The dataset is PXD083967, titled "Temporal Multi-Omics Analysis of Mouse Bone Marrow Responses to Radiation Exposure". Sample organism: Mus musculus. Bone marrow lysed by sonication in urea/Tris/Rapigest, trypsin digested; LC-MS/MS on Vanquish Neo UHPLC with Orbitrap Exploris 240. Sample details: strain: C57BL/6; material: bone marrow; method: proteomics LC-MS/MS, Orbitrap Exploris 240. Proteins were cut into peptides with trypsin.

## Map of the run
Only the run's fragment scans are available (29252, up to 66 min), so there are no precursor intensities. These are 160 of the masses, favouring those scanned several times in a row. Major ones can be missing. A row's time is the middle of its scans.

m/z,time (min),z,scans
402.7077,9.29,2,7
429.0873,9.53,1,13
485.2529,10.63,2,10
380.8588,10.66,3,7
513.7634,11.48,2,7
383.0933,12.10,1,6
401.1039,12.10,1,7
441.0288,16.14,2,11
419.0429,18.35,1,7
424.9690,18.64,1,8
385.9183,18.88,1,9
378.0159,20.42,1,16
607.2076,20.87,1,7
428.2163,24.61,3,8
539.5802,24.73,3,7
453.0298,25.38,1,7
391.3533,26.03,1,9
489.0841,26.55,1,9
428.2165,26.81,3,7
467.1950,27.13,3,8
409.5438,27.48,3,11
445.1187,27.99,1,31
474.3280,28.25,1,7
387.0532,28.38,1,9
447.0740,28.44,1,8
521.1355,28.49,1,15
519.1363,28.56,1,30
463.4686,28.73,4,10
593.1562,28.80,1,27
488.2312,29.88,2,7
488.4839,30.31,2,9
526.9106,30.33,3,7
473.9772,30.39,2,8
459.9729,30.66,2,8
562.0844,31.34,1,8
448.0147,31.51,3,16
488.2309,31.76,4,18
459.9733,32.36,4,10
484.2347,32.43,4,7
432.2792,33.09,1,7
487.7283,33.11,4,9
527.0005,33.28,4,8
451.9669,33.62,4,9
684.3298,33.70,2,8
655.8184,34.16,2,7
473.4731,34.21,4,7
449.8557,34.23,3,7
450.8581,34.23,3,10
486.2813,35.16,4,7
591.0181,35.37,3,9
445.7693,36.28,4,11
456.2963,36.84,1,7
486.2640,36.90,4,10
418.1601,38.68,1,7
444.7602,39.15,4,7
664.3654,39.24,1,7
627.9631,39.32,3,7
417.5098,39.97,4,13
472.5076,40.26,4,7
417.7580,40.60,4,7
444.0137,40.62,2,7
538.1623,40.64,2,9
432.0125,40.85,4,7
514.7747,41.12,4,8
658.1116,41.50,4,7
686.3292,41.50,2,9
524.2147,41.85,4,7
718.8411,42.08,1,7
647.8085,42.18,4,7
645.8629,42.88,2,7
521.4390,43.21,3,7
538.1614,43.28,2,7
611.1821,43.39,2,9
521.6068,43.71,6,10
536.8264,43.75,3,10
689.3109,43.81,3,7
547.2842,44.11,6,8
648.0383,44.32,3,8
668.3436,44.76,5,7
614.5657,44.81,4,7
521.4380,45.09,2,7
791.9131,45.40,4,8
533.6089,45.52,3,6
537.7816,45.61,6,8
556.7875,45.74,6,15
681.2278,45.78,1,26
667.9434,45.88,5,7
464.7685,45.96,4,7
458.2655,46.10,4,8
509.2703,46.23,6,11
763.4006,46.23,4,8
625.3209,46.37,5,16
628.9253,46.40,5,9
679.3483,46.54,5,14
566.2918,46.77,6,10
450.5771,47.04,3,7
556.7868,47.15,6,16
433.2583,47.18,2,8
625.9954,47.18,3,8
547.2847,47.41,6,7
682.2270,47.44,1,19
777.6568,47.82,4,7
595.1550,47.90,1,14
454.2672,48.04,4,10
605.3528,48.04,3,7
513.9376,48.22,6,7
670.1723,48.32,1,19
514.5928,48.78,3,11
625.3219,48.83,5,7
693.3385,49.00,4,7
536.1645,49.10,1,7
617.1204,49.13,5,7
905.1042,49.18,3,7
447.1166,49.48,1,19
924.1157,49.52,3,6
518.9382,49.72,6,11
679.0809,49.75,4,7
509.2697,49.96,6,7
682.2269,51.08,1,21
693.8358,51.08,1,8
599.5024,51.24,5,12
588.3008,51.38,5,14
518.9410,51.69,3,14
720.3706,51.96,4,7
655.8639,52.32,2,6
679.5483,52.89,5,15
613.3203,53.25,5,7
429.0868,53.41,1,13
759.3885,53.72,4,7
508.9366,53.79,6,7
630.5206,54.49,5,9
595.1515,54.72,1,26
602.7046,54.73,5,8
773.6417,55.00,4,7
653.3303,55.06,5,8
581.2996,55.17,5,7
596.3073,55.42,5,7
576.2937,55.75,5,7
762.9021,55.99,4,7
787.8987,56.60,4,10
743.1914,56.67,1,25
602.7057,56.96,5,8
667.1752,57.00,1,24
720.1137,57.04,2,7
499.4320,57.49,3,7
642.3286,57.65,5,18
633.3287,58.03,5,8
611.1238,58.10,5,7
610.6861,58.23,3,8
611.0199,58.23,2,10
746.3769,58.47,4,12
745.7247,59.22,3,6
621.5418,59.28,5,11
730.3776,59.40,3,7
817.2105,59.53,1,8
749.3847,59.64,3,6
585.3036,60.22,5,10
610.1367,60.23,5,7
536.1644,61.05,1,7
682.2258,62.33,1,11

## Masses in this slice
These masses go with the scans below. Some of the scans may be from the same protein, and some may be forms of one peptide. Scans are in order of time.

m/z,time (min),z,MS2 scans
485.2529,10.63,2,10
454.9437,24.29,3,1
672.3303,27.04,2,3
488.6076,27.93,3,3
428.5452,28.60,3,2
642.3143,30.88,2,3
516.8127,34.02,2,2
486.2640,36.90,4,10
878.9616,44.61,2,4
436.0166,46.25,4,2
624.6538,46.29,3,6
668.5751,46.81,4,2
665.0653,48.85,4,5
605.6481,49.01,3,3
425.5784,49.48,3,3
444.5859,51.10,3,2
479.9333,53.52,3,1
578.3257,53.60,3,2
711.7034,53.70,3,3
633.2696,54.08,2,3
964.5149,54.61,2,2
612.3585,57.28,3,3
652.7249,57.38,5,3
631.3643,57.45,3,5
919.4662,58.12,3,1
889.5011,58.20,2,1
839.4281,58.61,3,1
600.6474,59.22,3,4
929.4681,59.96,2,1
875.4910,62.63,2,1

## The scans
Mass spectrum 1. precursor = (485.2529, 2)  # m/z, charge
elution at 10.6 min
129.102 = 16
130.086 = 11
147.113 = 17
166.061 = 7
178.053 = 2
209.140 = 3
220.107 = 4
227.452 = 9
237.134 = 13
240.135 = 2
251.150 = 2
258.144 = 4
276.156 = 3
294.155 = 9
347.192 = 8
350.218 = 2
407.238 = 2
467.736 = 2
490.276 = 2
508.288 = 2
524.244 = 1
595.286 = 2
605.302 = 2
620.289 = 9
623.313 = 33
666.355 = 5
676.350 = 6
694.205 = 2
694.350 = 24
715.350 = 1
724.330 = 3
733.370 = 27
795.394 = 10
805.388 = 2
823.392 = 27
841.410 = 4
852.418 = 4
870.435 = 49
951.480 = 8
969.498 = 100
Peak assignments: 147.113 is y1 +K | 276.156 is y2 +E | 347.192 is y3 +A | 620.289 is y5 +TD[Carbamidomethyl] | 733.370 is y6 +L | 870.435 is y7 +H | 237.134 is b2 +VH | 350.218 is b3 +L | 623.313 is b5 +TD[Carbamidomethyl] | 694.350 is b6 +A | 823.392 is b7 +E | 129.102 is y1-H2O | 130.086 is y1-NH3 | 258.144 is y2-H2O | 852.418 is y7-H2O | 605.302 is b5-H2O | 805.388 is b7-H2O | 209.140 is a2 | 666.355 is a6 | 795.394 is a7 | 969.498 is precursor | 251.150 is int(HL) | 524.244 is int(HLTD[Carbamidomethyl])
First choice: VHLTD[Carbamidomethyl]AEK
Match confidence: 45%

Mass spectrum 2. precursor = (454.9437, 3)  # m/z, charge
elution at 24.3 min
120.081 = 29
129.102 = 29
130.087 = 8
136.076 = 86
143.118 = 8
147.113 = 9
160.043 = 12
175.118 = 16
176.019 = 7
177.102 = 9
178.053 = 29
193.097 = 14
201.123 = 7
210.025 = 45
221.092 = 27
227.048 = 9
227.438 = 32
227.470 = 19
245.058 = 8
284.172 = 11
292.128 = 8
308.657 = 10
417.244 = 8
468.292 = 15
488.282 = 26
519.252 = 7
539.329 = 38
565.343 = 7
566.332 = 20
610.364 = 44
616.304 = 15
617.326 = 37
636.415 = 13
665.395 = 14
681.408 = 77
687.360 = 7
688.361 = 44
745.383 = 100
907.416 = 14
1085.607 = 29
Peak assignments: 147.113 is y1 +K | 284.172 is y2 +H | 468.292 is y4 +LA | 539.329 is y5 +A | 610.364 is y6 +A | 681.408 is y7 +A | 129.102 is y1-H2O | 130.087 is y1-NH3 | 120.081 is b2-H2O^2 | 565.343 is b6-H2O | 566.332 is b6-NH3 | 665.395 is b7-NH3
First choice: QKVVAGVAAALAHK
Match confidence: 90%

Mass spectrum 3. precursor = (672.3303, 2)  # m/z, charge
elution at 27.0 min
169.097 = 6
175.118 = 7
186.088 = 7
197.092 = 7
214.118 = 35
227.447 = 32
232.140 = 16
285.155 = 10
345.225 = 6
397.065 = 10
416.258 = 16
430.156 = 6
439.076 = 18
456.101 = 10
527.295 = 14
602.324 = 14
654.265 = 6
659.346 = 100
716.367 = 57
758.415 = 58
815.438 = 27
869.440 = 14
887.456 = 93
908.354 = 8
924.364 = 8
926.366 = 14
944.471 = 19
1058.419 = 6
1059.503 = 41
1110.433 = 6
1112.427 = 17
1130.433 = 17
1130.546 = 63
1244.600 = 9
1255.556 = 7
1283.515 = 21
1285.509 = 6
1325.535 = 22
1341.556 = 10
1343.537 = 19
Peak assignments: 175.118 is y1 +R | 232.140 is y2 +G | 345.225 is y3 +L | 416.258 is y4 +A | 602.324 is y6 +GE | 659.346 is y7 +G | 758.415 is y8 +V | 887.456 is y9 +E | 1059.503 is y10 +D[Carbamidomethyl] | 1130.546 is y11 +A | 214.118 is b2 +VN | 285.155 is b3 +A | 527.295 is y5-H2O | 869.440 is y9-H2O | 197.092 is b2-NH3 | 186.088 is int(NA)
First choice: VNAD[Carbamidomethyl]EVGGEALGR
Match confidence: 65%
Not ruled out: VNADEVGGE[Carbamidomethyl]ALGR (5%)

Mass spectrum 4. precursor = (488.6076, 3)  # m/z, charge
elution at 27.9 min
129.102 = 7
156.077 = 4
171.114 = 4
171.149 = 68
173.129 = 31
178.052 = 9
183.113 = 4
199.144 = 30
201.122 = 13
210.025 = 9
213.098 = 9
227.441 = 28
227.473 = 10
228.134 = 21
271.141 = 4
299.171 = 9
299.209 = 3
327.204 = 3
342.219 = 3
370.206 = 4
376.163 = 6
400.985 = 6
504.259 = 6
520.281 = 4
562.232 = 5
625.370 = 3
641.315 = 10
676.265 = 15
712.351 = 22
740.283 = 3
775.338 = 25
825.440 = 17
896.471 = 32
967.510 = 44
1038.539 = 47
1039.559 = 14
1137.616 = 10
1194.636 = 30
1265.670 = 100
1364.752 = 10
Peak assignments: 213.098 is y1 +H[Carbamidomethyl] | 376.163 is y2 +Y | 504.259 is y3 +K | 641.315 is y4 +H | 712.351 is y5 +A | 825.440 is y6 +L | 896.471 is y7 +A | 967.510 is y8 +A | 1038.539 is y9 +A | 1137.616 is y10 +V | 1194.636 is y11 +G | 1265.670 is y12 +A | 1364.752 is y13 +V | 199.144 is b2 +VV | 327.204 is b4 +AG | 171.149 is a2 | 299.209 is a4 | 171.114 is int(VA) | 228.134 is int(VAG) | 299.171 is int(AGVA)
First choice: VVAGVAAALAHKYH[Carbamidomethyl]
Match confidence: 75%

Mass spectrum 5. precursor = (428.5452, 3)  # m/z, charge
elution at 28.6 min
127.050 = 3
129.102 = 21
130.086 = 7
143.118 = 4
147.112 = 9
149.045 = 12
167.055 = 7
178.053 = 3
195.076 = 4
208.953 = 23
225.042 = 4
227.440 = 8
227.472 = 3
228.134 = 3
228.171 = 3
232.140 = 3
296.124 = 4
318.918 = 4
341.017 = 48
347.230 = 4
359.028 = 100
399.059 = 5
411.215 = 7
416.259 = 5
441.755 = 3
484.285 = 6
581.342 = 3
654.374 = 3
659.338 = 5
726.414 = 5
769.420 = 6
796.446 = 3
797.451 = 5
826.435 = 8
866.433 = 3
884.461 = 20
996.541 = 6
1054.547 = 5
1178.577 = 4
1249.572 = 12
Peak assignments: 147.112 is y1 +K | 347.230 is y3 +SL | 826.435 is y7 | 1054.547 is y9 +DL | 129.102 is y1-H2O | 130.086 is y1-NH3
First choice: NDDLNHLDSLK
Match confidence: 75%

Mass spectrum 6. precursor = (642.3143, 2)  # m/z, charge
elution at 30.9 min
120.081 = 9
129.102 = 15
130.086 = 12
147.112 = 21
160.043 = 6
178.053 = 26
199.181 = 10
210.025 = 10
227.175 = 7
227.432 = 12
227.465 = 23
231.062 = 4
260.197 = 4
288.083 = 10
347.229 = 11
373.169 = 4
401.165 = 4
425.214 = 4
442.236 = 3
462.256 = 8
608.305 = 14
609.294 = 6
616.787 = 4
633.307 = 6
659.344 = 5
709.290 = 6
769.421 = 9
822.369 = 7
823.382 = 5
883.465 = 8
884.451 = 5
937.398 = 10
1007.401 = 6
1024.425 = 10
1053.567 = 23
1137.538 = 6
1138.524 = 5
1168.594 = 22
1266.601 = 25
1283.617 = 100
Peak assignments: 147.112 is y1 +K | 260.197 is y2 +L | 347.229 is y3 +S | 462.256 is y4 +D | 709.290 is b6 | 822.369 is b7 +L | 937.398 is b8 +D | 1024.425 is b9 +S | 129.102 is y1-H2O | 130.086 is y1-NH3 | 1007.401 is b9-NH3 | 633.307 is precursor-H2O^2 | 1283.617 is precursor
First choice: NDDLNHLDSLK
Match confidence: 99%

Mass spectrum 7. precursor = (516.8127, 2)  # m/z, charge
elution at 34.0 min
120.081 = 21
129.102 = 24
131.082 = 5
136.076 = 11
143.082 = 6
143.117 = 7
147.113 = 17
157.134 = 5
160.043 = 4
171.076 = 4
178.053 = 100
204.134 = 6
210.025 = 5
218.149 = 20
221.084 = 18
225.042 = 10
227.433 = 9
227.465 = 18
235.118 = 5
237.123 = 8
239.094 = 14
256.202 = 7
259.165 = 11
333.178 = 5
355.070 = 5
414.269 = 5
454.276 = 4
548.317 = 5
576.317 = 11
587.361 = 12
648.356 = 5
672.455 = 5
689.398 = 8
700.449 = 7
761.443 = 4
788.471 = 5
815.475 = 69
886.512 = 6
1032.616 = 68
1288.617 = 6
Peak assignments: 147.113 is y1 +K | 218.149 is y2 +A | 333.178 is y3 +D | 587.361 is b5 | 700.449 is b6 +I | 815.475 is b7 +D | 886.512 is b8 +A | 129.102 is y1-H2O | 672.455 is a6 | 1032.616 is precursor | 120.081 is imm F
First choice: RGLFIIDAK
Match confidence: 98%

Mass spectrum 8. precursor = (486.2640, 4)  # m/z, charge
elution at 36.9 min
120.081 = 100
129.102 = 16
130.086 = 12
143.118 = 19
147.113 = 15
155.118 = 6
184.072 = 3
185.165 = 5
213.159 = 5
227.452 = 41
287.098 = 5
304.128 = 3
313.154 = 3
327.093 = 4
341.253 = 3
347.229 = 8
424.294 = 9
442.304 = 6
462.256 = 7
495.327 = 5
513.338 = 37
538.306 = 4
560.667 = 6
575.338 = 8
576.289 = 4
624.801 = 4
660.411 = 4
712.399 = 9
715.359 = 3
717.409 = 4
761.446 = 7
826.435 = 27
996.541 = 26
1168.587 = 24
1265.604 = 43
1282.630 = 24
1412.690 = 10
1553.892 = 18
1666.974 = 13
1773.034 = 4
Peak assignments: 147.113 is y1 +K | 347.229 is y3 +SL | 462.256 is y4 +D | 575.338 is y5 +L | 712.399 is y6 +H | 826.435 is y7 +N | 996.541 is y9 +GL | 1168.587 is y10 +D[Carbamidomethyl] | 1282.630 is y11 +N | 715.359 is y12^2 +F | 341.253 is b3 +KVI | 442.304 is b4 +T | 513.338 is b5 +A | 660.411 is b6 +F | 129.102 is y1-H2O | 130.086 is y1-NH3 | 576.289 is y10-NH3^2 | 1265.604 is y11-NH3 | 1412.690 is y12-NH3 | 424.294 is b4-H2O | 495.327 is b5-H2O | 185.165 is int(VI-CO) | 213.159 is int(VI) | 287.098 is int(ND[Carbamidomethyl]) | 120.081 is imm F
First choice: KVITAFND[Carbamidomethyl]GLNHLDSLK
Match confidence: 75%

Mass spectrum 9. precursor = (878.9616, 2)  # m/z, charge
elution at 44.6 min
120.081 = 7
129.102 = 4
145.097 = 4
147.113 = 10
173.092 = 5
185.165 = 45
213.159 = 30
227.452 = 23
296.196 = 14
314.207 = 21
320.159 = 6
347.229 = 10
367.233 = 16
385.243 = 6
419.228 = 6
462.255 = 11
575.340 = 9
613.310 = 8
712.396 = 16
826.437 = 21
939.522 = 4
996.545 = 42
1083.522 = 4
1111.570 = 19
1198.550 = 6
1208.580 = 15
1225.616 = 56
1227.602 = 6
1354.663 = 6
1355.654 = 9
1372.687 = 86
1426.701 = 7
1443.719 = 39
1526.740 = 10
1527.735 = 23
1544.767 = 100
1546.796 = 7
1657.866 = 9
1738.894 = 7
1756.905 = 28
Peak assignments: 147.113 is y1 +K | 347.229 is y3 +SL | 462.255 is y4 +D | 575.340 is y5 +L | 712.396 is y6 +H | 826.437 is y7 +N | 939.522 is y8 +L | 996.545 is y9 +G | 1111.570 is y10 +D | 1225.616 is y11 +N | 613.310 is y11^2 | 1372.687 is y12 +F | 1443.719 is y13 +A | 1544.767 is y14 +T | 213.159 is b2 +VI | 314.207 is b3 +T | 385.243 is b4 +A | 129.102 is y1-H2O | 1208.580 is y11-NH3 | 1354.663 is y12-H2O | 1355.654 is y12-NH3 | 1426.701 is y13-NH3 | 1527.735 is y14-NH3 | 296.196 is b3-H2O | 367.233 is b4-H2O | 185.165 is a2 | 145.097 is int(TA-CO) | 173.092 is int(TA) | 320.159 is int(TAF) | 120.081 is imm F
First choice: VITAFNDGLNHLDSLK
Match confidence: 99%

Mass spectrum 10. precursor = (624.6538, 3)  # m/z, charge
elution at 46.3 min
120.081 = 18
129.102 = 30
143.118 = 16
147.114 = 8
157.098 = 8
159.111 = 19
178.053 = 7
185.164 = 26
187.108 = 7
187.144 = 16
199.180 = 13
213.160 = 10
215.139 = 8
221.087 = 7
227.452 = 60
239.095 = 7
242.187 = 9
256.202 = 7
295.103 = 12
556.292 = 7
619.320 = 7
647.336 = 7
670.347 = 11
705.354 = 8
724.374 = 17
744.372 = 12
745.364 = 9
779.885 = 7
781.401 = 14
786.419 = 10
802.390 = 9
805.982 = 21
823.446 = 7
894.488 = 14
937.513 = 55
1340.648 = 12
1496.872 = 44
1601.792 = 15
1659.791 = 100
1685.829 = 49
Peak assignments: 147.114 is y1 +K | 556.292 is y9^2 | 1340.648 is y11 +ND | 744.372 is y12^2 +F | 779.885 is y13^2 +A | 1659.791 is y14 +T | 213.160 is b2 +VI | 129.102 is y1-H2O | 242.187 is y2-H2O | 185.164 is a2 | 120.081 is imm F
First choice: VITAFNDDLNH[Carbamidomethyl]LDSLK
Match confidence: 15%
Not ruled out: VITAFNDDLNHLD[Carbamidomethyl]SLK (10%); VITAFNDD[Carbamidomethyl]LNHLDSLK (10%)

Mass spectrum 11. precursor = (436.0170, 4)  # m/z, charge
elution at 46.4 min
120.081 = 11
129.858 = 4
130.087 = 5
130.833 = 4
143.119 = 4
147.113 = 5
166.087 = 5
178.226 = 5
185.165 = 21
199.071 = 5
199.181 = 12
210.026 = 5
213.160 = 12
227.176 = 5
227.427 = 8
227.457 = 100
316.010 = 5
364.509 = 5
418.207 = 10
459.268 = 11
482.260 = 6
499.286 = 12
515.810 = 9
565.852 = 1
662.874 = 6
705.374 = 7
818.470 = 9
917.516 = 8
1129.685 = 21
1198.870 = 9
Peak assignments: 147.113 is y1 +K | 705.374 is y6 | 818.470 is y7 +L | 917.516 is y8 +V | 459.268 is y8^2 | 515.810 is y9^2 +I | 1129.685 is y10 +V | 227.176 is b2 +LL | 499.286 is b5 +GNT | 130.087 is y1-NH3 | 482.260 is b5-NH3 | 199.181 is a2
First choice: LLGNTIVIVLGH[Carbamidomethyl]HLGK
Match confidence: 35%
Not ruled out: LLGNTIVIVLGHH[Carbamidomethyl]LGK (35%)

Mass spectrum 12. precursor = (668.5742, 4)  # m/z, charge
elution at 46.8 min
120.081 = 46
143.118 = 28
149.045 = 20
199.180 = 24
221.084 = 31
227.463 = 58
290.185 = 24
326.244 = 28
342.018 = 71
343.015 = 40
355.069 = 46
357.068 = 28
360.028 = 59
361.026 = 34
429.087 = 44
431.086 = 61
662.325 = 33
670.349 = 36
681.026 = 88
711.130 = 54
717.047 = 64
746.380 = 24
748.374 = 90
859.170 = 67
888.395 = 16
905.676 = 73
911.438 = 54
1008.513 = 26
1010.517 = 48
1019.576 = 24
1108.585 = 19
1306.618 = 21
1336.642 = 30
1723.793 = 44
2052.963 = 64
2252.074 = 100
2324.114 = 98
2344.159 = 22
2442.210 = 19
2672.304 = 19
Peak assignments: 888.395 is y7 | 1306.618 is y11 | 2442.210 is y22 | 748.374 is b14-NH3^2 | 120.081 is imm F
First choice: NDGLNHLDSLKGTFASLSELHC[Carbamidomethyl]DK
Match confidence: 25%

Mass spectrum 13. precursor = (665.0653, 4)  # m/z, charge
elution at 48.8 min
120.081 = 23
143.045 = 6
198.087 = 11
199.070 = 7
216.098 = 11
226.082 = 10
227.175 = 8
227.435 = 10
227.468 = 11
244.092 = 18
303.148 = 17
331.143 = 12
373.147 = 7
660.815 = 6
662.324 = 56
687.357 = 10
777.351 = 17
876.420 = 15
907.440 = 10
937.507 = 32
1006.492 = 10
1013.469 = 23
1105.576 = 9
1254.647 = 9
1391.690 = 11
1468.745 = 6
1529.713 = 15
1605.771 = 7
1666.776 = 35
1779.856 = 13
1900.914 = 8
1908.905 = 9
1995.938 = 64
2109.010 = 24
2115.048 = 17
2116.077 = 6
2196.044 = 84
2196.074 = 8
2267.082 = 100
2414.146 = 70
Peak assignments: nothing assigned
First choice: not identified

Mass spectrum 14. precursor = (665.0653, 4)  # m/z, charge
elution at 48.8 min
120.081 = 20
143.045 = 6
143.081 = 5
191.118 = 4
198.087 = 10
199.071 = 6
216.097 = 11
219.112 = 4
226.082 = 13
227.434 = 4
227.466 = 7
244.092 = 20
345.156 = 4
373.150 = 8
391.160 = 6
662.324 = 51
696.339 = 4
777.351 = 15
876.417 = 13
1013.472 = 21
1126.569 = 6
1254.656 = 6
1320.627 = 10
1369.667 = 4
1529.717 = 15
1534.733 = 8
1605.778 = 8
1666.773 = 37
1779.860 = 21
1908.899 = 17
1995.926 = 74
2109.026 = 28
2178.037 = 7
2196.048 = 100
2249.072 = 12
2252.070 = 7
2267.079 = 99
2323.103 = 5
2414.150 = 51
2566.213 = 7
Peak assignments: 662.324 is y5 | 777.351 is y6 +D | 876.417 is y7 +V | 1013.472 is y8 +H | 1126.569 is y9 +L | 216.097 is b2 +[Carbamidomethyl]-GT | 1995.926 is b17 | 198.087 is b2-H2O | 345.156 is b3-H2O | 373.150 is int(ENF-H2O) | 391.160 is int(ENF) | 120.081 is imm F
First choice: [Carbamidomethyl]-GTFASLSELHC[Carbamidomethyl]DRLHVDPENFR
Match confidence: 35%

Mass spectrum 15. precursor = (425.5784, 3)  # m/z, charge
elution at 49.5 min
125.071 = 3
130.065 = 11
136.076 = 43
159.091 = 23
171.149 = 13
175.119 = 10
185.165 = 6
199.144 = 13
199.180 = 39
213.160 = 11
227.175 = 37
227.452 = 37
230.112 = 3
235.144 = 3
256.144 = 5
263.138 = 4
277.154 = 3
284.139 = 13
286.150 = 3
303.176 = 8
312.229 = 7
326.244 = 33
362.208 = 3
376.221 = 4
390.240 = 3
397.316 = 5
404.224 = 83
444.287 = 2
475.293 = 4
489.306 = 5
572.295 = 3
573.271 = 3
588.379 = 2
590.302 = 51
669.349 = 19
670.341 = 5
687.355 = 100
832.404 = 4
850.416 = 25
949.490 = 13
Peak assignments: 175.119 is y1 +R | 303.176 is y2 +Q | 404.224 is y3 +T | 590.302 is y4 +W | 687.355 is y5 +P | 850.416 is y6 +Y | 949.490 is y7 +V | 227.175 is b2 +LL | 326.244 is b3 +V | 588.379 is b5 +VY | 286.150 is y2-NH3 | 572.295 is y4-H2O | 573.271 is y4-NH3 | 669.349 is y5-H2O | 832.404 is y6-H2O | 199.180 is a2 | 171.149 is int(VV-CO) | 185.165 is int(LV-CO) | 199.144 is int(VV) | 213.160 is int(LV) | 230.112 is int(TQ) | 235.144 is int(VY-CO) | 256.144 is int(PW-CO) | 263.138 is int(VY) | 284.139 is int(PW) | 312.229 is int(LVV) | 362.208 is int(VVY) | 475.293 is int(LVVY) | 136.076 is imm Y | 159.091 is imm W
First choice: LLVVYPWTQR
Match confidence: 99%

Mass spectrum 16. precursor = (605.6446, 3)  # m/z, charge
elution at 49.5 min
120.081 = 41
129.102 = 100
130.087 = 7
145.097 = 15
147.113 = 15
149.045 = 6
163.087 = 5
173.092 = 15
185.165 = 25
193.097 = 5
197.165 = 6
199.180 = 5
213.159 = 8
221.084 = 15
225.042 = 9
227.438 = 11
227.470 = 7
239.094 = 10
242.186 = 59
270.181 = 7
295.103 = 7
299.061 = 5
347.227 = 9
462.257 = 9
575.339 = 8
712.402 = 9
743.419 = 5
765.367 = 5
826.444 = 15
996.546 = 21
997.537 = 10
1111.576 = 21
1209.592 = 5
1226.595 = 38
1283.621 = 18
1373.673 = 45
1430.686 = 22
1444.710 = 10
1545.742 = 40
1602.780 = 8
Compared with scan 6, the neutral mass is about 531.30 Da heavier. Shared peaks include that scan's y1, y3 and y4.
Peak assignments: 147.113 is y1 +K | 347.227 is y3 +SL | 462.257 is y4 +D | 575.339 is y5 +L | 712.402 is y6 +H | 826.444 is y7 +N | 1283.621 is y11 | 1430.686 is y12 +F | 1602.780 is y14 +TA | 213.159 is b2 +VI | 129.102 is y1-H2O | 130.087 is y1-NH3 | 242.186 is y2-H2O | 185.165 is a2 | 120.081 is imm F
First choice: VITAFNDDLNHLDSLK
Match confidence: 99%

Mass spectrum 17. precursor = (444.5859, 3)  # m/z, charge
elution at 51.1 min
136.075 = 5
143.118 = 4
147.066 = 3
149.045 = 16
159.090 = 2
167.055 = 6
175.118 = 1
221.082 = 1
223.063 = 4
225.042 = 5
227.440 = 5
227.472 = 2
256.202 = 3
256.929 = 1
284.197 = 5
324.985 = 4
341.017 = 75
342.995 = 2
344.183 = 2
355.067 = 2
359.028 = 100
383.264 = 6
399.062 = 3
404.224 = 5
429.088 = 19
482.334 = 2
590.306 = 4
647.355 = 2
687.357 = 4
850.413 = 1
Peak assignments: 175.118 is y1 +R | 404.224 is y3 +TQ | 590.306 is y4 +W | 687.357 is y5 +P | 344.183 is y5^2 | 850.413 is y6 +Y | 284.197 is b2 +[Carbamidomethyl]-LL | 383.264 is b3 +V | 482.334 is b4 +V | 143.118 is a1 | 256.202 is a2 | 136.075 is imm Y | 159.090 is imm W
First choice: [Carbamidomethyl]-LLVVYPWTQR
Match confidence: 40%

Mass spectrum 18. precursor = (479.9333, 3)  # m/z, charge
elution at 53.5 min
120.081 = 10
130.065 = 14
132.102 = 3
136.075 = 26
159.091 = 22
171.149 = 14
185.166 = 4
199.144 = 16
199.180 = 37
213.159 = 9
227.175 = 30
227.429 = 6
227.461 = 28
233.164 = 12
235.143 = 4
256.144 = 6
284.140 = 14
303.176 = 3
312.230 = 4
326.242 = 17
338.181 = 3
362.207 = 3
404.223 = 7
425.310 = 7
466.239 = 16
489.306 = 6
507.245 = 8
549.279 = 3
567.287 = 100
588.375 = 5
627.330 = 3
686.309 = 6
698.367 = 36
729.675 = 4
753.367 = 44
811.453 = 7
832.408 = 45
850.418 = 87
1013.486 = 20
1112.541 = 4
Compared with scan 15, the neutral mass is about 163.06 Da heavier. Shared peaks include scan 15's b2, b3 and b5. Shifted by that mass: that scan's y1 to 338.181 (y2 here), y2 to 466.239 (y3 here), y3 to 567.287 (y4 here), y4 to 753.367 (y5 here), y5 to 850.418 (y6 here).
Peak assignments: 338.181 is y2 +RY | 466.239 is y3 +Q | 567.287 is y4 +T | 753.367 is y5 +W | 850.418 is y6 +P | 1013.486 is y7 +Y | 507.245 is y7^2 | 1112.541 is y8 +V | 227.175 is b2 +LL | 326.242 is b3 +V | 425.310 is b4 +V | 588.375 is b5 +Y | 549.279 is y4-H2O | 832.408 is y6-H2O | 199.180 is a2 | 171.149 is int(VV-CO) | 185.166 is int(LV-CO) | 199.144 is int(VV) | 213.159 is int(LV) | 256.144 is int(PW-CO) | 284.140 is int(PW) | 312.230 is int(LVV) | 362.207 is int(VVY) | 136.075 is imm Y | 159.091 is imm W
First choice: LLVVYPWTQRY
Match confidence: 99%

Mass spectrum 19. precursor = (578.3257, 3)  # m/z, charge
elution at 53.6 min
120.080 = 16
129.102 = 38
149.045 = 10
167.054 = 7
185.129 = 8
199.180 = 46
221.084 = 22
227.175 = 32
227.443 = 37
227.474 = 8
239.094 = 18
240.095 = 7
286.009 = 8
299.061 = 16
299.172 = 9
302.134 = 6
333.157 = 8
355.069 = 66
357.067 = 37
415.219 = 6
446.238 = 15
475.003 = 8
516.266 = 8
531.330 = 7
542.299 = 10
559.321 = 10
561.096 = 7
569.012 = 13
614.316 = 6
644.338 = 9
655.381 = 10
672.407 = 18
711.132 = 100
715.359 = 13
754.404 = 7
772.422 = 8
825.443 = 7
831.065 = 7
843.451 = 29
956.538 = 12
Peak assignments: 227.175 is b2 +IL | 672.407 is b6 | 129.102 is y1-H2O | 655.381 is b6-NH3 | 199.180 is a2 | 120.080 is imm F
First choice: ILLANFLAQTE[Carbamidomethyl]ALMK
Match confidence: 20%
Not ruled out: ILLANFLAQTEALM[Carbamidomethyl]K (15%); KTKPYIQVDIGGGQTK (10%)

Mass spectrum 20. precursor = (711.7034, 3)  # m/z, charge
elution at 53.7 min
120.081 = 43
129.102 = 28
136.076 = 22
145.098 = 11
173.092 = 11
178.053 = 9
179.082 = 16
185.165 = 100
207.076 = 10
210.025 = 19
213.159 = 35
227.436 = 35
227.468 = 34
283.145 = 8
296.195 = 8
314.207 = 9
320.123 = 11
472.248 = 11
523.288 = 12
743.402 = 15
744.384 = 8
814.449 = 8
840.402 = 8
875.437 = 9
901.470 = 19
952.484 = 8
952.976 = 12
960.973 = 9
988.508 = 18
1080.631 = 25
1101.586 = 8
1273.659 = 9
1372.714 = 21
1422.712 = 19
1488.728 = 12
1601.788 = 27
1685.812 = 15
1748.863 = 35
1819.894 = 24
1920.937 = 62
Relative to scan 9, the neutral mass is about 376.18 Da heavier. Shared peaks include scan 9's b2 and b3. Moved by the same mass: scan 9's y1 to 523.288 (y5 here), y9 to 1372.714 (y13 here), y11 to 1601.788 (y15 here), y12 to 1748.863 (y16 here), y13 to 1819.894 (y17 here).
Peak assignments: 523.288 is y5 | 1372.714 is y13 | 744.384 is y14^2 +D | 1601.788 is y15 +N | 1748.863 is y16 +F | 1819.894 is y17 +A | 1920.937 is y18 +T | 960.973 is y18^2 | 213.159 is b2 +VI | 314.207 is b3 +T | 296.195 is b3-H2O | 185.165 is a2 | 145.098 is int(TA-CO) | 173.092 is int(TA) | 120.081 is imm F
First choice: VITAFNDGLNHLDSLKGTFA
Match confidence: 90%

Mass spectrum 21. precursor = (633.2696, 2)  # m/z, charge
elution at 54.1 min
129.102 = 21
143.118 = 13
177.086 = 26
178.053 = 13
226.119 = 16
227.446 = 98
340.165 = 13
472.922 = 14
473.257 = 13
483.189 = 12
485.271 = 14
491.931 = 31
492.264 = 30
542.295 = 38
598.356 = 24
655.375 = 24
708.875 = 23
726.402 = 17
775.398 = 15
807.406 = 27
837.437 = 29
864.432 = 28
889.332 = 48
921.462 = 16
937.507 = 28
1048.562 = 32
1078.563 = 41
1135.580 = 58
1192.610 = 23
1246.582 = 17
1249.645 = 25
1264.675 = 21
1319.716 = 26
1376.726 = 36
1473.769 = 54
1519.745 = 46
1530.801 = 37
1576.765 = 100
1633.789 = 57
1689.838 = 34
Peak assignments: 177.086 is y2 +SA | 483.189 is b3 +[Carbamidomethyl]-YFD | 889.332 is b7 | 340.165 is a2
First choice: [Carbamidomethyl]-YFDSFGDLSSA
Match confidence: 25%
Not ruled out: YFD[Carbamidomethyl]SFGDLSSA (10%)

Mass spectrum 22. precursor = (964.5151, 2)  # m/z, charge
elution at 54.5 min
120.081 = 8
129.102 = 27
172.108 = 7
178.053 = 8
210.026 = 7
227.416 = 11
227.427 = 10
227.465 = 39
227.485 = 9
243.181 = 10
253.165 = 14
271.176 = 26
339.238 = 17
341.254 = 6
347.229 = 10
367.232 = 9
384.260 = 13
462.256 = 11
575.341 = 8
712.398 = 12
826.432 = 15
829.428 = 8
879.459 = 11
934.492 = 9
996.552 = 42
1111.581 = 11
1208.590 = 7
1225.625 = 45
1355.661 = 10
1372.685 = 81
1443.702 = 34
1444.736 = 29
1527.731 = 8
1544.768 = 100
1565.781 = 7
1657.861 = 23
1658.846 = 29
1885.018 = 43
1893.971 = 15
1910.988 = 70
Relative to scan 9, the neutral mass is about 171.11 Da heavier. The peaks in common include that scan's y6, y7, y9, y10, y11, y12, y13 and y14. Moved by the same mass: that scan's b2 to 384.260 (b3 here).
Peak assignments: 347.229 is y3 +SLK | 462.256 is y4 +D | 575.341 is y5 +L | 712.398 is y6 +H | 826.432 is y7 +N | 996.552 is y9 +GL | 1111.581 is y10 +D | 1225.625 is y11 +N | 1372.685 is y12 +F | 1443.702 is y13 +A | 1544.768 is y14 +T | 1657.861 is y15 +I | 829.428 is y15^2 | 172.108 is b1 +[Carbamyl]-K | 271.176 is b2 +V | 384.260 is b3 +I | 129.102 is y1-H2O | 1208.590 is y11-NH3 | 1355.661 is y12-NH3 | 1527.731 is y14-NH3 | 253.165 is b2-H2O | 367.232 is b3-NH3 | 243.181 is a2 | 120.081 is imm F
First choice: [Carbamyl]-KVITAFNDGLNHLDSLK
Match confidence: 90%

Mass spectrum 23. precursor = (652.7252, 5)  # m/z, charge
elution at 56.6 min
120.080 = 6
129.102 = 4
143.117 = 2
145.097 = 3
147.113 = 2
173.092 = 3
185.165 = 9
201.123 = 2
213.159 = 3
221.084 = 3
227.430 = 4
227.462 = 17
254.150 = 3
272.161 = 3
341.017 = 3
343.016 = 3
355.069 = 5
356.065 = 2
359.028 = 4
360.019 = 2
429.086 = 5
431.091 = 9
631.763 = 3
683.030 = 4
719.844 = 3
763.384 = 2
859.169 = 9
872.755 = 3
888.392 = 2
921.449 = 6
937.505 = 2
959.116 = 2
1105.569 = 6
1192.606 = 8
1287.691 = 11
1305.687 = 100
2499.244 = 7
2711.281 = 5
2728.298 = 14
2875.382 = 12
Peak assignments: 147.113 is y1 +K | 888.392 is y7 | 2499.244 is y22 | 2728.298 is y24 +ND | 2875.382 is y25 +F | 959.116 is y25^3 | 213.159 is b2 +VI | 129.102 is y1-H2O | 2711.281 is y24-NH3 | 185.165 is a2 | 254.150 is int(ASL-H2O) | 272.161 is int(ASL) | 120.080 is imm F
First choice: VITAFNDGLNH[Carbamidomethyl]LDSLKGTFASLSELHC[Carbamidomethyl]DK
Match confidence: 15%
Not ruled out: VITAFNDGLNHLD[Carbamidomethyl]SLKGTFASLSELHC[Carbamidomethyl]DK (10%); VITAFND[Carbamidomethyl]GLNHLDSLKGTFASLSELHC[Carbamidomethyl]DK (5%)

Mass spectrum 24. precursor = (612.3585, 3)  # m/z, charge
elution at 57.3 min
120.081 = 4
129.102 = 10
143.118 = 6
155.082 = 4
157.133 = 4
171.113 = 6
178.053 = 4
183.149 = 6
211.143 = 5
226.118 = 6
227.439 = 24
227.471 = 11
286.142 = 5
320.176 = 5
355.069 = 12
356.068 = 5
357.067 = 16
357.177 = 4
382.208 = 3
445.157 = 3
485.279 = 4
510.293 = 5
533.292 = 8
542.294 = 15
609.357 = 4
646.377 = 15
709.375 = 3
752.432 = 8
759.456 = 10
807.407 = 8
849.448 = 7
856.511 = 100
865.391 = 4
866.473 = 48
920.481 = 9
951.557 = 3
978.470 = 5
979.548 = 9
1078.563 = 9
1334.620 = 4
Peak assignments: 533.292 is y5 | 646.377 is y6 +L | 759.456 is y7 +L | 856.511 is y8 +P | 542.294 is b6 | 320.176 is b7^2 +P | 752.432 is b8 +L | 866.473 is b9 +N | 979.548 is b10 +I | 129.102 is y1-H2O | 849.448 is b9-NH3 | 951.557 is a10 | 143.118 is int(GL-CO) | 155.082 is int(GP) | 171.113 is int(GL) | 183.149 is int(PL-CO) | 211.143 is int(PL) | 286.142 is int(ADV) | 357.177 is int(EGGL) | 382.208 is int(GPLN) | 510.293 is int(PLLAD) | 609.357 is int(PLLADV)
First choice: KEGGLGPLNIPLLADVTK
Match confidence: 99%

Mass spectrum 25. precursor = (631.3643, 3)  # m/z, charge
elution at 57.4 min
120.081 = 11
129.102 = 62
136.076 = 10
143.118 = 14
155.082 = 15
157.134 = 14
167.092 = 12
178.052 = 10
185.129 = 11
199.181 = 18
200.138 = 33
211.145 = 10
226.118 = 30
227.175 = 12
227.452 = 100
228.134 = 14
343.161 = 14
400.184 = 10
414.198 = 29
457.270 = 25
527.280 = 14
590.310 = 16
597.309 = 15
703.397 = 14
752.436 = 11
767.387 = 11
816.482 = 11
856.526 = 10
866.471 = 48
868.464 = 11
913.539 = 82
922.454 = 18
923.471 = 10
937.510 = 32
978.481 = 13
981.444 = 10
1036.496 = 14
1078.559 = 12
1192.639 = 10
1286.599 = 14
Peak assignments: 590.310 is y5 | 703.397 is y6 +L | 816.482 is y7 +L | 913.539 is y8 +P | 457.270 is y8^2 | 752.436 is b8 | 866.471 is b9 +N | 129.102 is y1-H2O | 228.134 is int(GGL) | 343.161 is int(AD[Carbamidomethyl]V)
First choice: KEGGLGPLNIPLLAD[Carbamidomethyl]VTK
Match confidence: 35%

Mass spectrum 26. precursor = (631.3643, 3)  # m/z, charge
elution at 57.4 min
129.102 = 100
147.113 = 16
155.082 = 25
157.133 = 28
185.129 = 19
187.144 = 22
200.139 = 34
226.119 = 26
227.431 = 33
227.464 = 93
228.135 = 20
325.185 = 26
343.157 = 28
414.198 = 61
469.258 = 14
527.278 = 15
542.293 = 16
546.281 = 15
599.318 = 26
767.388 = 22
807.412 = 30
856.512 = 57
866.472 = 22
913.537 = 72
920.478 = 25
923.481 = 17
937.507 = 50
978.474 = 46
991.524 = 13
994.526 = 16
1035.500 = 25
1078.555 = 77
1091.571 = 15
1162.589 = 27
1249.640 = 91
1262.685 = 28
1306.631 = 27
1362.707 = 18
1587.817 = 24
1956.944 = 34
Peak assignments: 147.113 is y1 +K | 856.512 is y8 | 542.293 is b5 | 599.318 is b6 +G | 129.102 is y1-H2O
First choice: KE[Carbamidomethyl]GGLGPLNIPLLADVTK
Match confidence: 30%
Not ruled out: KEGGLGPLNIPLLAD[Carbamidomethyl]VTK (5%)

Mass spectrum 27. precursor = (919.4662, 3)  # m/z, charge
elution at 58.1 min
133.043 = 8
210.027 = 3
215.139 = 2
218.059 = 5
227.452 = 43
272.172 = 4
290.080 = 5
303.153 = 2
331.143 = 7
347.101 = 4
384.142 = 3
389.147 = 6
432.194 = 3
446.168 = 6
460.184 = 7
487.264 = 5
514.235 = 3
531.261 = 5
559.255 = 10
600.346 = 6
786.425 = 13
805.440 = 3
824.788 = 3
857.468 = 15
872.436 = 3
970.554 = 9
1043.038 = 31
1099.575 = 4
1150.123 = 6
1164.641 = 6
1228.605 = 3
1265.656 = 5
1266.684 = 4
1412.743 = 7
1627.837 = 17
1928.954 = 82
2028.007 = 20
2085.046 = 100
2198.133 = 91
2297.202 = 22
Peak assignments: 272.172 is y2 +PR | 487.264 is y4 +NT | 600.346 is y5 +I | 786.425 is y6 +W | 857.468 is y7 +A | 970.554 is y8 +L | 1164.641 is y9 +H[Carbamidomethyl] | 1265.656 is y10 +T | 1412.743 is y11 +F | 1627.837 is y13 +SQ | 1928.954 is y16 +SVD | 2028.007 is y17 +V | 2085.046 is y18 +G | 1043.038 is y18^2 | 2198.133 is y19 +L | 1099.575 is y19^2 | 2297.202 is y20 +V | 331.143 is b3 +LGC[Carbamidomethyl] | 460.184 is b4 +E | 559.255 is b5 +V | 303.153 is a3 | 432.194 is a4 | 531.261 is a5 | 218.059 is int(GC[Carbamidomethyl]) | 290.080 is int(C[Carbamidomethyl]E) | 347.101 is int(GC[Carbamidomethyl]E) | 389.147 is int(C[Carbamidomethyl]EV) | 446.168 is int(GC[Carbamidomethyl]EV) | 133.043 is imm C(cam)
First choice: LGC[Carbamidomethyl]EVLGVSVDSQFTH[Carbamidomethyl]LAWINTPR
Match confidence: 90%

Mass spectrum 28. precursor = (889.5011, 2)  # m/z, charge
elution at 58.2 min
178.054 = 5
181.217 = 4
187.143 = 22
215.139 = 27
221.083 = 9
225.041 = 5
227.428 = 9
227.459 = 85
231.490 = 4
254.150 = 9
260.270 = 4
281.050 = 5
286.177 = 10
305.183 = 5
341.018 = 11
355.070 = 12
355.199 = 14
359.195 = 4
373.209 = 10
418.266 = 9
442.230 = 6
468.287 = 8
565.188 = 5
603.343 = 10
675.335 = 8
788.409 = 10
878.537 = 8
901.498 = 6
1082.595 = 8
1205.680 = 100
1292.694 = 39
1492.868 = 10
Peak assignments: 305.183 is y3 +ASK | 418.266 is y4 +I | 878.537 is y8 | 1205.680 is y11 +PET | 603.343 is y11^2 | 215.139 is b2 +TL | 286.177 is b3 +A | 373.209 is b4 +S | 355.199 is b4-H2O | 468.287 is b5-H2O | 187.143 is a2 | 359.195 is int(ASLS) | 675.335 is int(PETSLF)
First choice: TLASLSPETSLFIIASK
Match confidence: 99%

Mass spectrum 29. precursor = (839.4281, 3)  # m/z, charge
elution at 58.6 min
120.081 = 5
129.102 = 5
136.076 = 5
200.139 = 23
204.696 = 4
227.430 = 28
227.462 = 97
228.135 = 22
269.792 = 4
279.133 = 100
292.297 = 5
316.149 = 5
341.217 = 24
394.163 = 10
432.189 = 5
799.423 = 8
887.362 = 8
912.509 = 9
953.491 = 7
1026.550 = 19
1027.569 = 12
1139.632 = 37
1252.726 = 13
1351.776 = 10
Peak assignments: 279.133 is y2 +PY | 394.163 is y3 +D | 228.135 is b2 +NI | 341.217 is b3 +I | 1026.550 is b9 | 1139.632 is b10 +I | 1252.726 is b11 +L | 1351.776 is b12 +V | 200.139 is a2 | 316.149 is int(TVD) | 136.076 is imm Y
First choice: NIILEEGKEILVGDVGQTVDDPY
Match confidence: 90%

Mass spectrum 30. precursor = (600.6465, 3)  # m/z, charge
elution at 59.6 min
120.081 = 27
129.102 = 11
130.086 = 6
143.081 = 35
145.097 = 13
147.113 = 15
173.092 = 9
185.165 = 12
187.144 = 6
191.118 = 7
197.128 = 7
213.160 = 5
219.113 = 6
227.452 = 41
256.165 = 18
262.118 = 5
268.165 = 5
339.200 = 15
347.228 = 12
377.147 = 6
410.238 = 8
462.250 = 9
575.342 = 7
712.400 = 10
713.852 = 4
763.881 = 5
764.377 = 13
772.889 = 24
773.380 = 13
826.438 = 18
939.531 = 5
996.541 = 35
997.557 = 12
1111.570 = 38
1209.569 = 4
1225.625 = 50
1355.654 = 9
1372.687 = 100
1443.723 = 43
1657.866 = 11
Against scan 9, this peptide measures about 43.01 Da heavier. Shared peaks include scan 9's y6, y7, y8, y9, y10, y11, y12 and y13. Moved by the same mass: that scan's b2 to 256.165.
Peak assignments: 147.113 is y1 +K | 347.228 is y3 +SL | 462.250 is y4 +D | 575.342 is y5 +L | 712.400 is y6 +H | 826.438 is y7 +N | 939.531 is y8 +L | 996.541 is y9 +G | 1111.570 is y10 +D | 1225.625 is y11 +N | 1372.687 is y12 +F | 1443.723 is y13 +A | 772.889 is y14^2 +T | 1657.866 is y15 +I | 143.081 is b1 +[Carbamyl]-V | 256.165 is b2 +I | 129.102 is y1-H2O | 130.086 is y1-NH3 | 1355.654 is y12-NH3 | 713.852 is y13-NH3^2 | 763.881 is y14-H2O^2 | 764.377 is y14-NH3^2 | 339.200 is b3-H2O | 410.238 is b4-H2O | 145.097 is int(TA-CO) | 173.092 is int(TA) | 191.118 is int(AF-CO) | 219.113 is int(AF) | 262.118 is int(FN) | 377.147 is int(FND) | 120.081 is imm F
First choice: [Carbamyl]-VITAFNDGLNHLDSLK
Match confidence: 85%

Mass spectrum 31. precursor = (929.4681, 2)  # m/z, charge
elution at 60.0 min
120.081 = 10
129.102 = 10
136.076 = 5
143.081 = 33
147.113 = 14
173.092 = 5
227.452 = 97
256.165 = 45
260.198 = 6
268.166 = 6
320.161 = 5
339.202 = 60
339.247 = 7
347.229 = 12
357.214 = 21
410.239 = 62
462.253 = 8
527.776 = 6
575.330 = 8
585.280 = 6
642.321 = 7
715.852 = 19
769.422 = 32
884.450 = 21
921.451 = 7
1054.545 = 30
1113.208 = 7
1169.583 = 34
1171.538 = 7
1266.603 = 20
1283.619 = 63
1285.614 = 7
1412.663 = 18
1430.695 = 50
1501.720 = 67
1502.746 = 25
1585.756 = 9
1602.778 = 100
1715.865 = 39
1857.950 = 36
Relative to scan 16, this peptide measures about 43.01 Da heavier. The peaks in common include scan 16's y1, y3, y4, y12 and y14. Moved by the same mass: that scan's b2 to 256.165.
Peak assignments: 147.113 is y1 +K | 260.198 is y2 +L | 347.229 is y3 +S | 462.253 is y4 +D | 1054.545 is y9 | 527.776 is y9^2 | 1169.583 is y10 +D | 642.321 is y11^2 +N | 1430.695 is y12 +F | 715.852 is y12^2 | 1501.720 is y13 +A | 1602.778 is y14 +T | 1715.865 is y15 +I | 143.081 is b1 +[Carbamyl]-V | 256.165 is b2 +I | 357.214 is b3 +T | 575.330 is b5 +AF | 1283.619 is b11 | 129.102 is y1-H2O | 1266.603 is y11-NH3 | 1412.663 is y12-H2O | 1585.756 is y14-NH3 | 339.202 is b3-H2O | 410.239 is b4-H2O | 173.092 is int(TA) | 320.161 is int(TAF) | 120.081 is imm F
First choice: [Carbamyl]-VITAFNDDLNHLDSLK
Match confidence: 85%

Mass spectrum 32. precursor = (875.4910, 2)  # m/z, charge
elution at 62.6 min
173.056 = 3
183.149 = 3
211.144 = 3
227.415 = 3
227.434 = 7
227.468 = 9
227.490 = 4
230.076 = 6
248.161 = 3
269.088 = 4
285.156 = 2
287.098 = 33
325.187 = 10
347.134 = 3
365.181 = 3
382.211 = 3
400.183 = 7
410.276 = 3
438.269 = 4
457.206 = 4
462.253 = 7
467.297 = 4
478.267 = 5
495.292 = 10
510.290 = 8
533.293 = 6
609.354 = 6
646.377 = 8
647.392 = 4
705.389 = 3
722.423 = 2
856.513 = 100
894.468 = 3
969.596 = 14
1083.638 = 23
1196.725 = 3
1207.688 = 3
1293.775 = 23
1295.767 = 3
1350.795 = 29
Against scan 24, the neutral mass is about 85.09 Da lighter. Shared peaks include scan 24's y5, y6 and y8. Shifted by that mass: that scan's b6 to 457.206 (b5 here), b10 to 894.468 (b9 here).
Peak assignments: 248.161 is y2 +TK | 462.253 is y4 +DV | 533.293 is y5 +A | 646.377 is y6 +L | 856.513 is y8 +PL | 969.596 is y9 +I | 1083.638 is y10 +N | 1196.725 is y11 +L | 1293.775 is y12 +P | 647.392 is y12^2 | 1350.795 is y13 +G | 173.056 is b1 +[Carbamyl]-E | 230.076 is b2 +G | 287.098 is b3 +G | 400.183 is b4 +L | 457.206 is b5 +G | 894.468 is b9 | 269.088 is b3-H2O | 183.149 is int(PL-CO) | 211.144 is int(PL) | 285.156 is int(GGLG) | 325.187 is int(PLN) | 382.211 is int(GPLN) | 438.269 is int(PLNI) | 510.290 is int(PLLAD)
First choice: [Carbamyl]-EGGLGPLNIPLLADVTK
Match confidence: 90%

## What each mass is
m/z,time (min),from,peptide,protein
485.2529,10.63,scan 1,VHLTD[Carbamidomethyl]AEK (only a guess),"Hbb-b1 (or a close relative), if the peptide is right"
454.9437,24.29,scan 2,QKVVAGVAAALAHK,a variant or close relative of Hbb-b1
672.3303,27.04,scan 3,VNAD[Carbamidomethyl]EVGGEALGR (uncertain),"a variant or close relative of Hbb-b1, if the peptide is right"
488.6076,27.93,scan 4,VVAGVAAALAHKYH[Carbamidomethyl] (uncertain),"a variant or close relative of Hbb-b1, if the peptide is right"
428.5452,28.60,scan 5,NDDLNHLDSLK (uncertain),"a variant or close relative of Hbb-b1, if the peptide is right"
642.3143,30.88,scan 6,NDDLNHLDSLK,a variant or close relative of Hbb-b1
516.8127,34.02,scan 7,RGLFIIDAK,Prdx2
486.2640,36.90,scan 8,KVITAFND[Carbamidomethyl]GLNHLDSLK (uncertain),"Hbb-b1 (or a close relative), if the peptide is right"
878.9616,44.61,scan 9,VITAFNDGLNHLDSLK,Hbb-b1 (or a close relative)
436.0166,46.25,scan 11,LLGNTIVIVLGH[Carbamidomethyl]HLGK (only a guess),"a variant or close relative of Hbb-b1, if the peptide is right"
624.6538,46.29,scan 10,VITAFNDDLNH[Carbamidomethyl]LDSLK (only a guess),"a variant or close relative of Hbb-b1, if the peptide is right"
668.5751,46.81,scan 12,NDGLNHLDSLKGTFASLSELHC[Carbamidomethyl]DK (only a guess),"Hbb-b1 (or a close relative), if the peptide is right"
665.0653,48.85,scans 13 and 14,[Carbamidomethyl]-GTFASLSELHC[Carbamidomethyl]DRLHVDPENFR (only a guess),"a variant or close relative of Hbb-b1, if the peptide is right"
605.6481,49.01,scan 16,VITAFNDDLNHLDSLK,a variant or close relative of Hbb-b1
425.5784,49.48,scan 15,LLVVYPWTQR,Hbb-b1 (or a close relative)
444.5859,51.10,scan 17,[Carbamidomethyl]-LLVVYPWTQR (only a guess),"Hbb-b1 (or a close relative), if the peptide is right"
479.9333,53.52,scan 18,LLVVYPWTQRY,Hbb-b1 (or a close relative)
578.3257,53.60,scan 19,ILLANFLAQTE[Carbamidomethyl]ALMK (only a guess),"Gpi, if the peptide is right"
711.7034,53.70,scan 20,VITAFNDGLNHLDSLKGTFA,Hbb-b1 (or a close relative)
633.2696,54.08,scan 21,[Carbamidomethyl]-YFDSFGDLSSA (only a guess),"Hbb-b1 (or a close relative), if the peptide is right"
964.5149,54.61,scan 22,[Carbamyl]-KVITAFNDGLNHLDSLK,Hbb-b1 (or a close relative)
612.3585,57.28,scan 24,KEGGLGPLNIPLLADVTK,Prdx2
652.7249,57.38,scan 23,VITAFNDGLNH[Carbamidomethyl]LDSLKGTFASLSELHC[Carbamidomethyl]DK (only a guess),"Hbb-b1 (or a close relative), if the peptide is right"
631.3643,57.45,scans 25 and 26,KEGGLGPLNIPLLAD[Carbamidomethyl]VTK (only a guess),"Prdx2, if the peptide is right"
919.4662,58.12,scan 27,LGC[Carbamidomethyl]EVLGVSVDSQFTH[Carbamidomethyl]LAWINTPR,Prdx2
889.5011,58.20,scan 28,TLASLSPETSLFIIASK,Gpi
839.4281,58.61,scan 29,NIILEEGKEILVGDVGQTVDDPY,Cfl1
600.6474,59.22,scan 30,[Carbamyl]-VITAFNDGLNHLDSLK,Hbb-b1 (or a close relative)
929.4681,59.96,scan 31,[Carbamyl]-VITAFNDDLNHLDSLK,a variant or close relative of Hbb-b1
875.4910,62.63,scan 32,[Carbamyl]-EGGLGPLNIPLLADVTK,Prdx2

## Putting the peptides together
- Scans 2, 6, 9, 15, 16, 18, 20, 22, 30 and 31: 8 peptides of Hemoglobin subunit beta-1 (Hbb-b1, P02088) or of its close relatives. Scans 1, 3, 4, 5, 8, 10, 11, 12, 14, 17, 21 and 23 may belong here too.
- Scans 7, 24, 27 and 32: 4 peptides of Peroxiredoxin-2 (Prdx2, Q61171). These scans cover residues 68-109 and 127-135 of its 198 residues. Scans 25 and 26 may belong here too.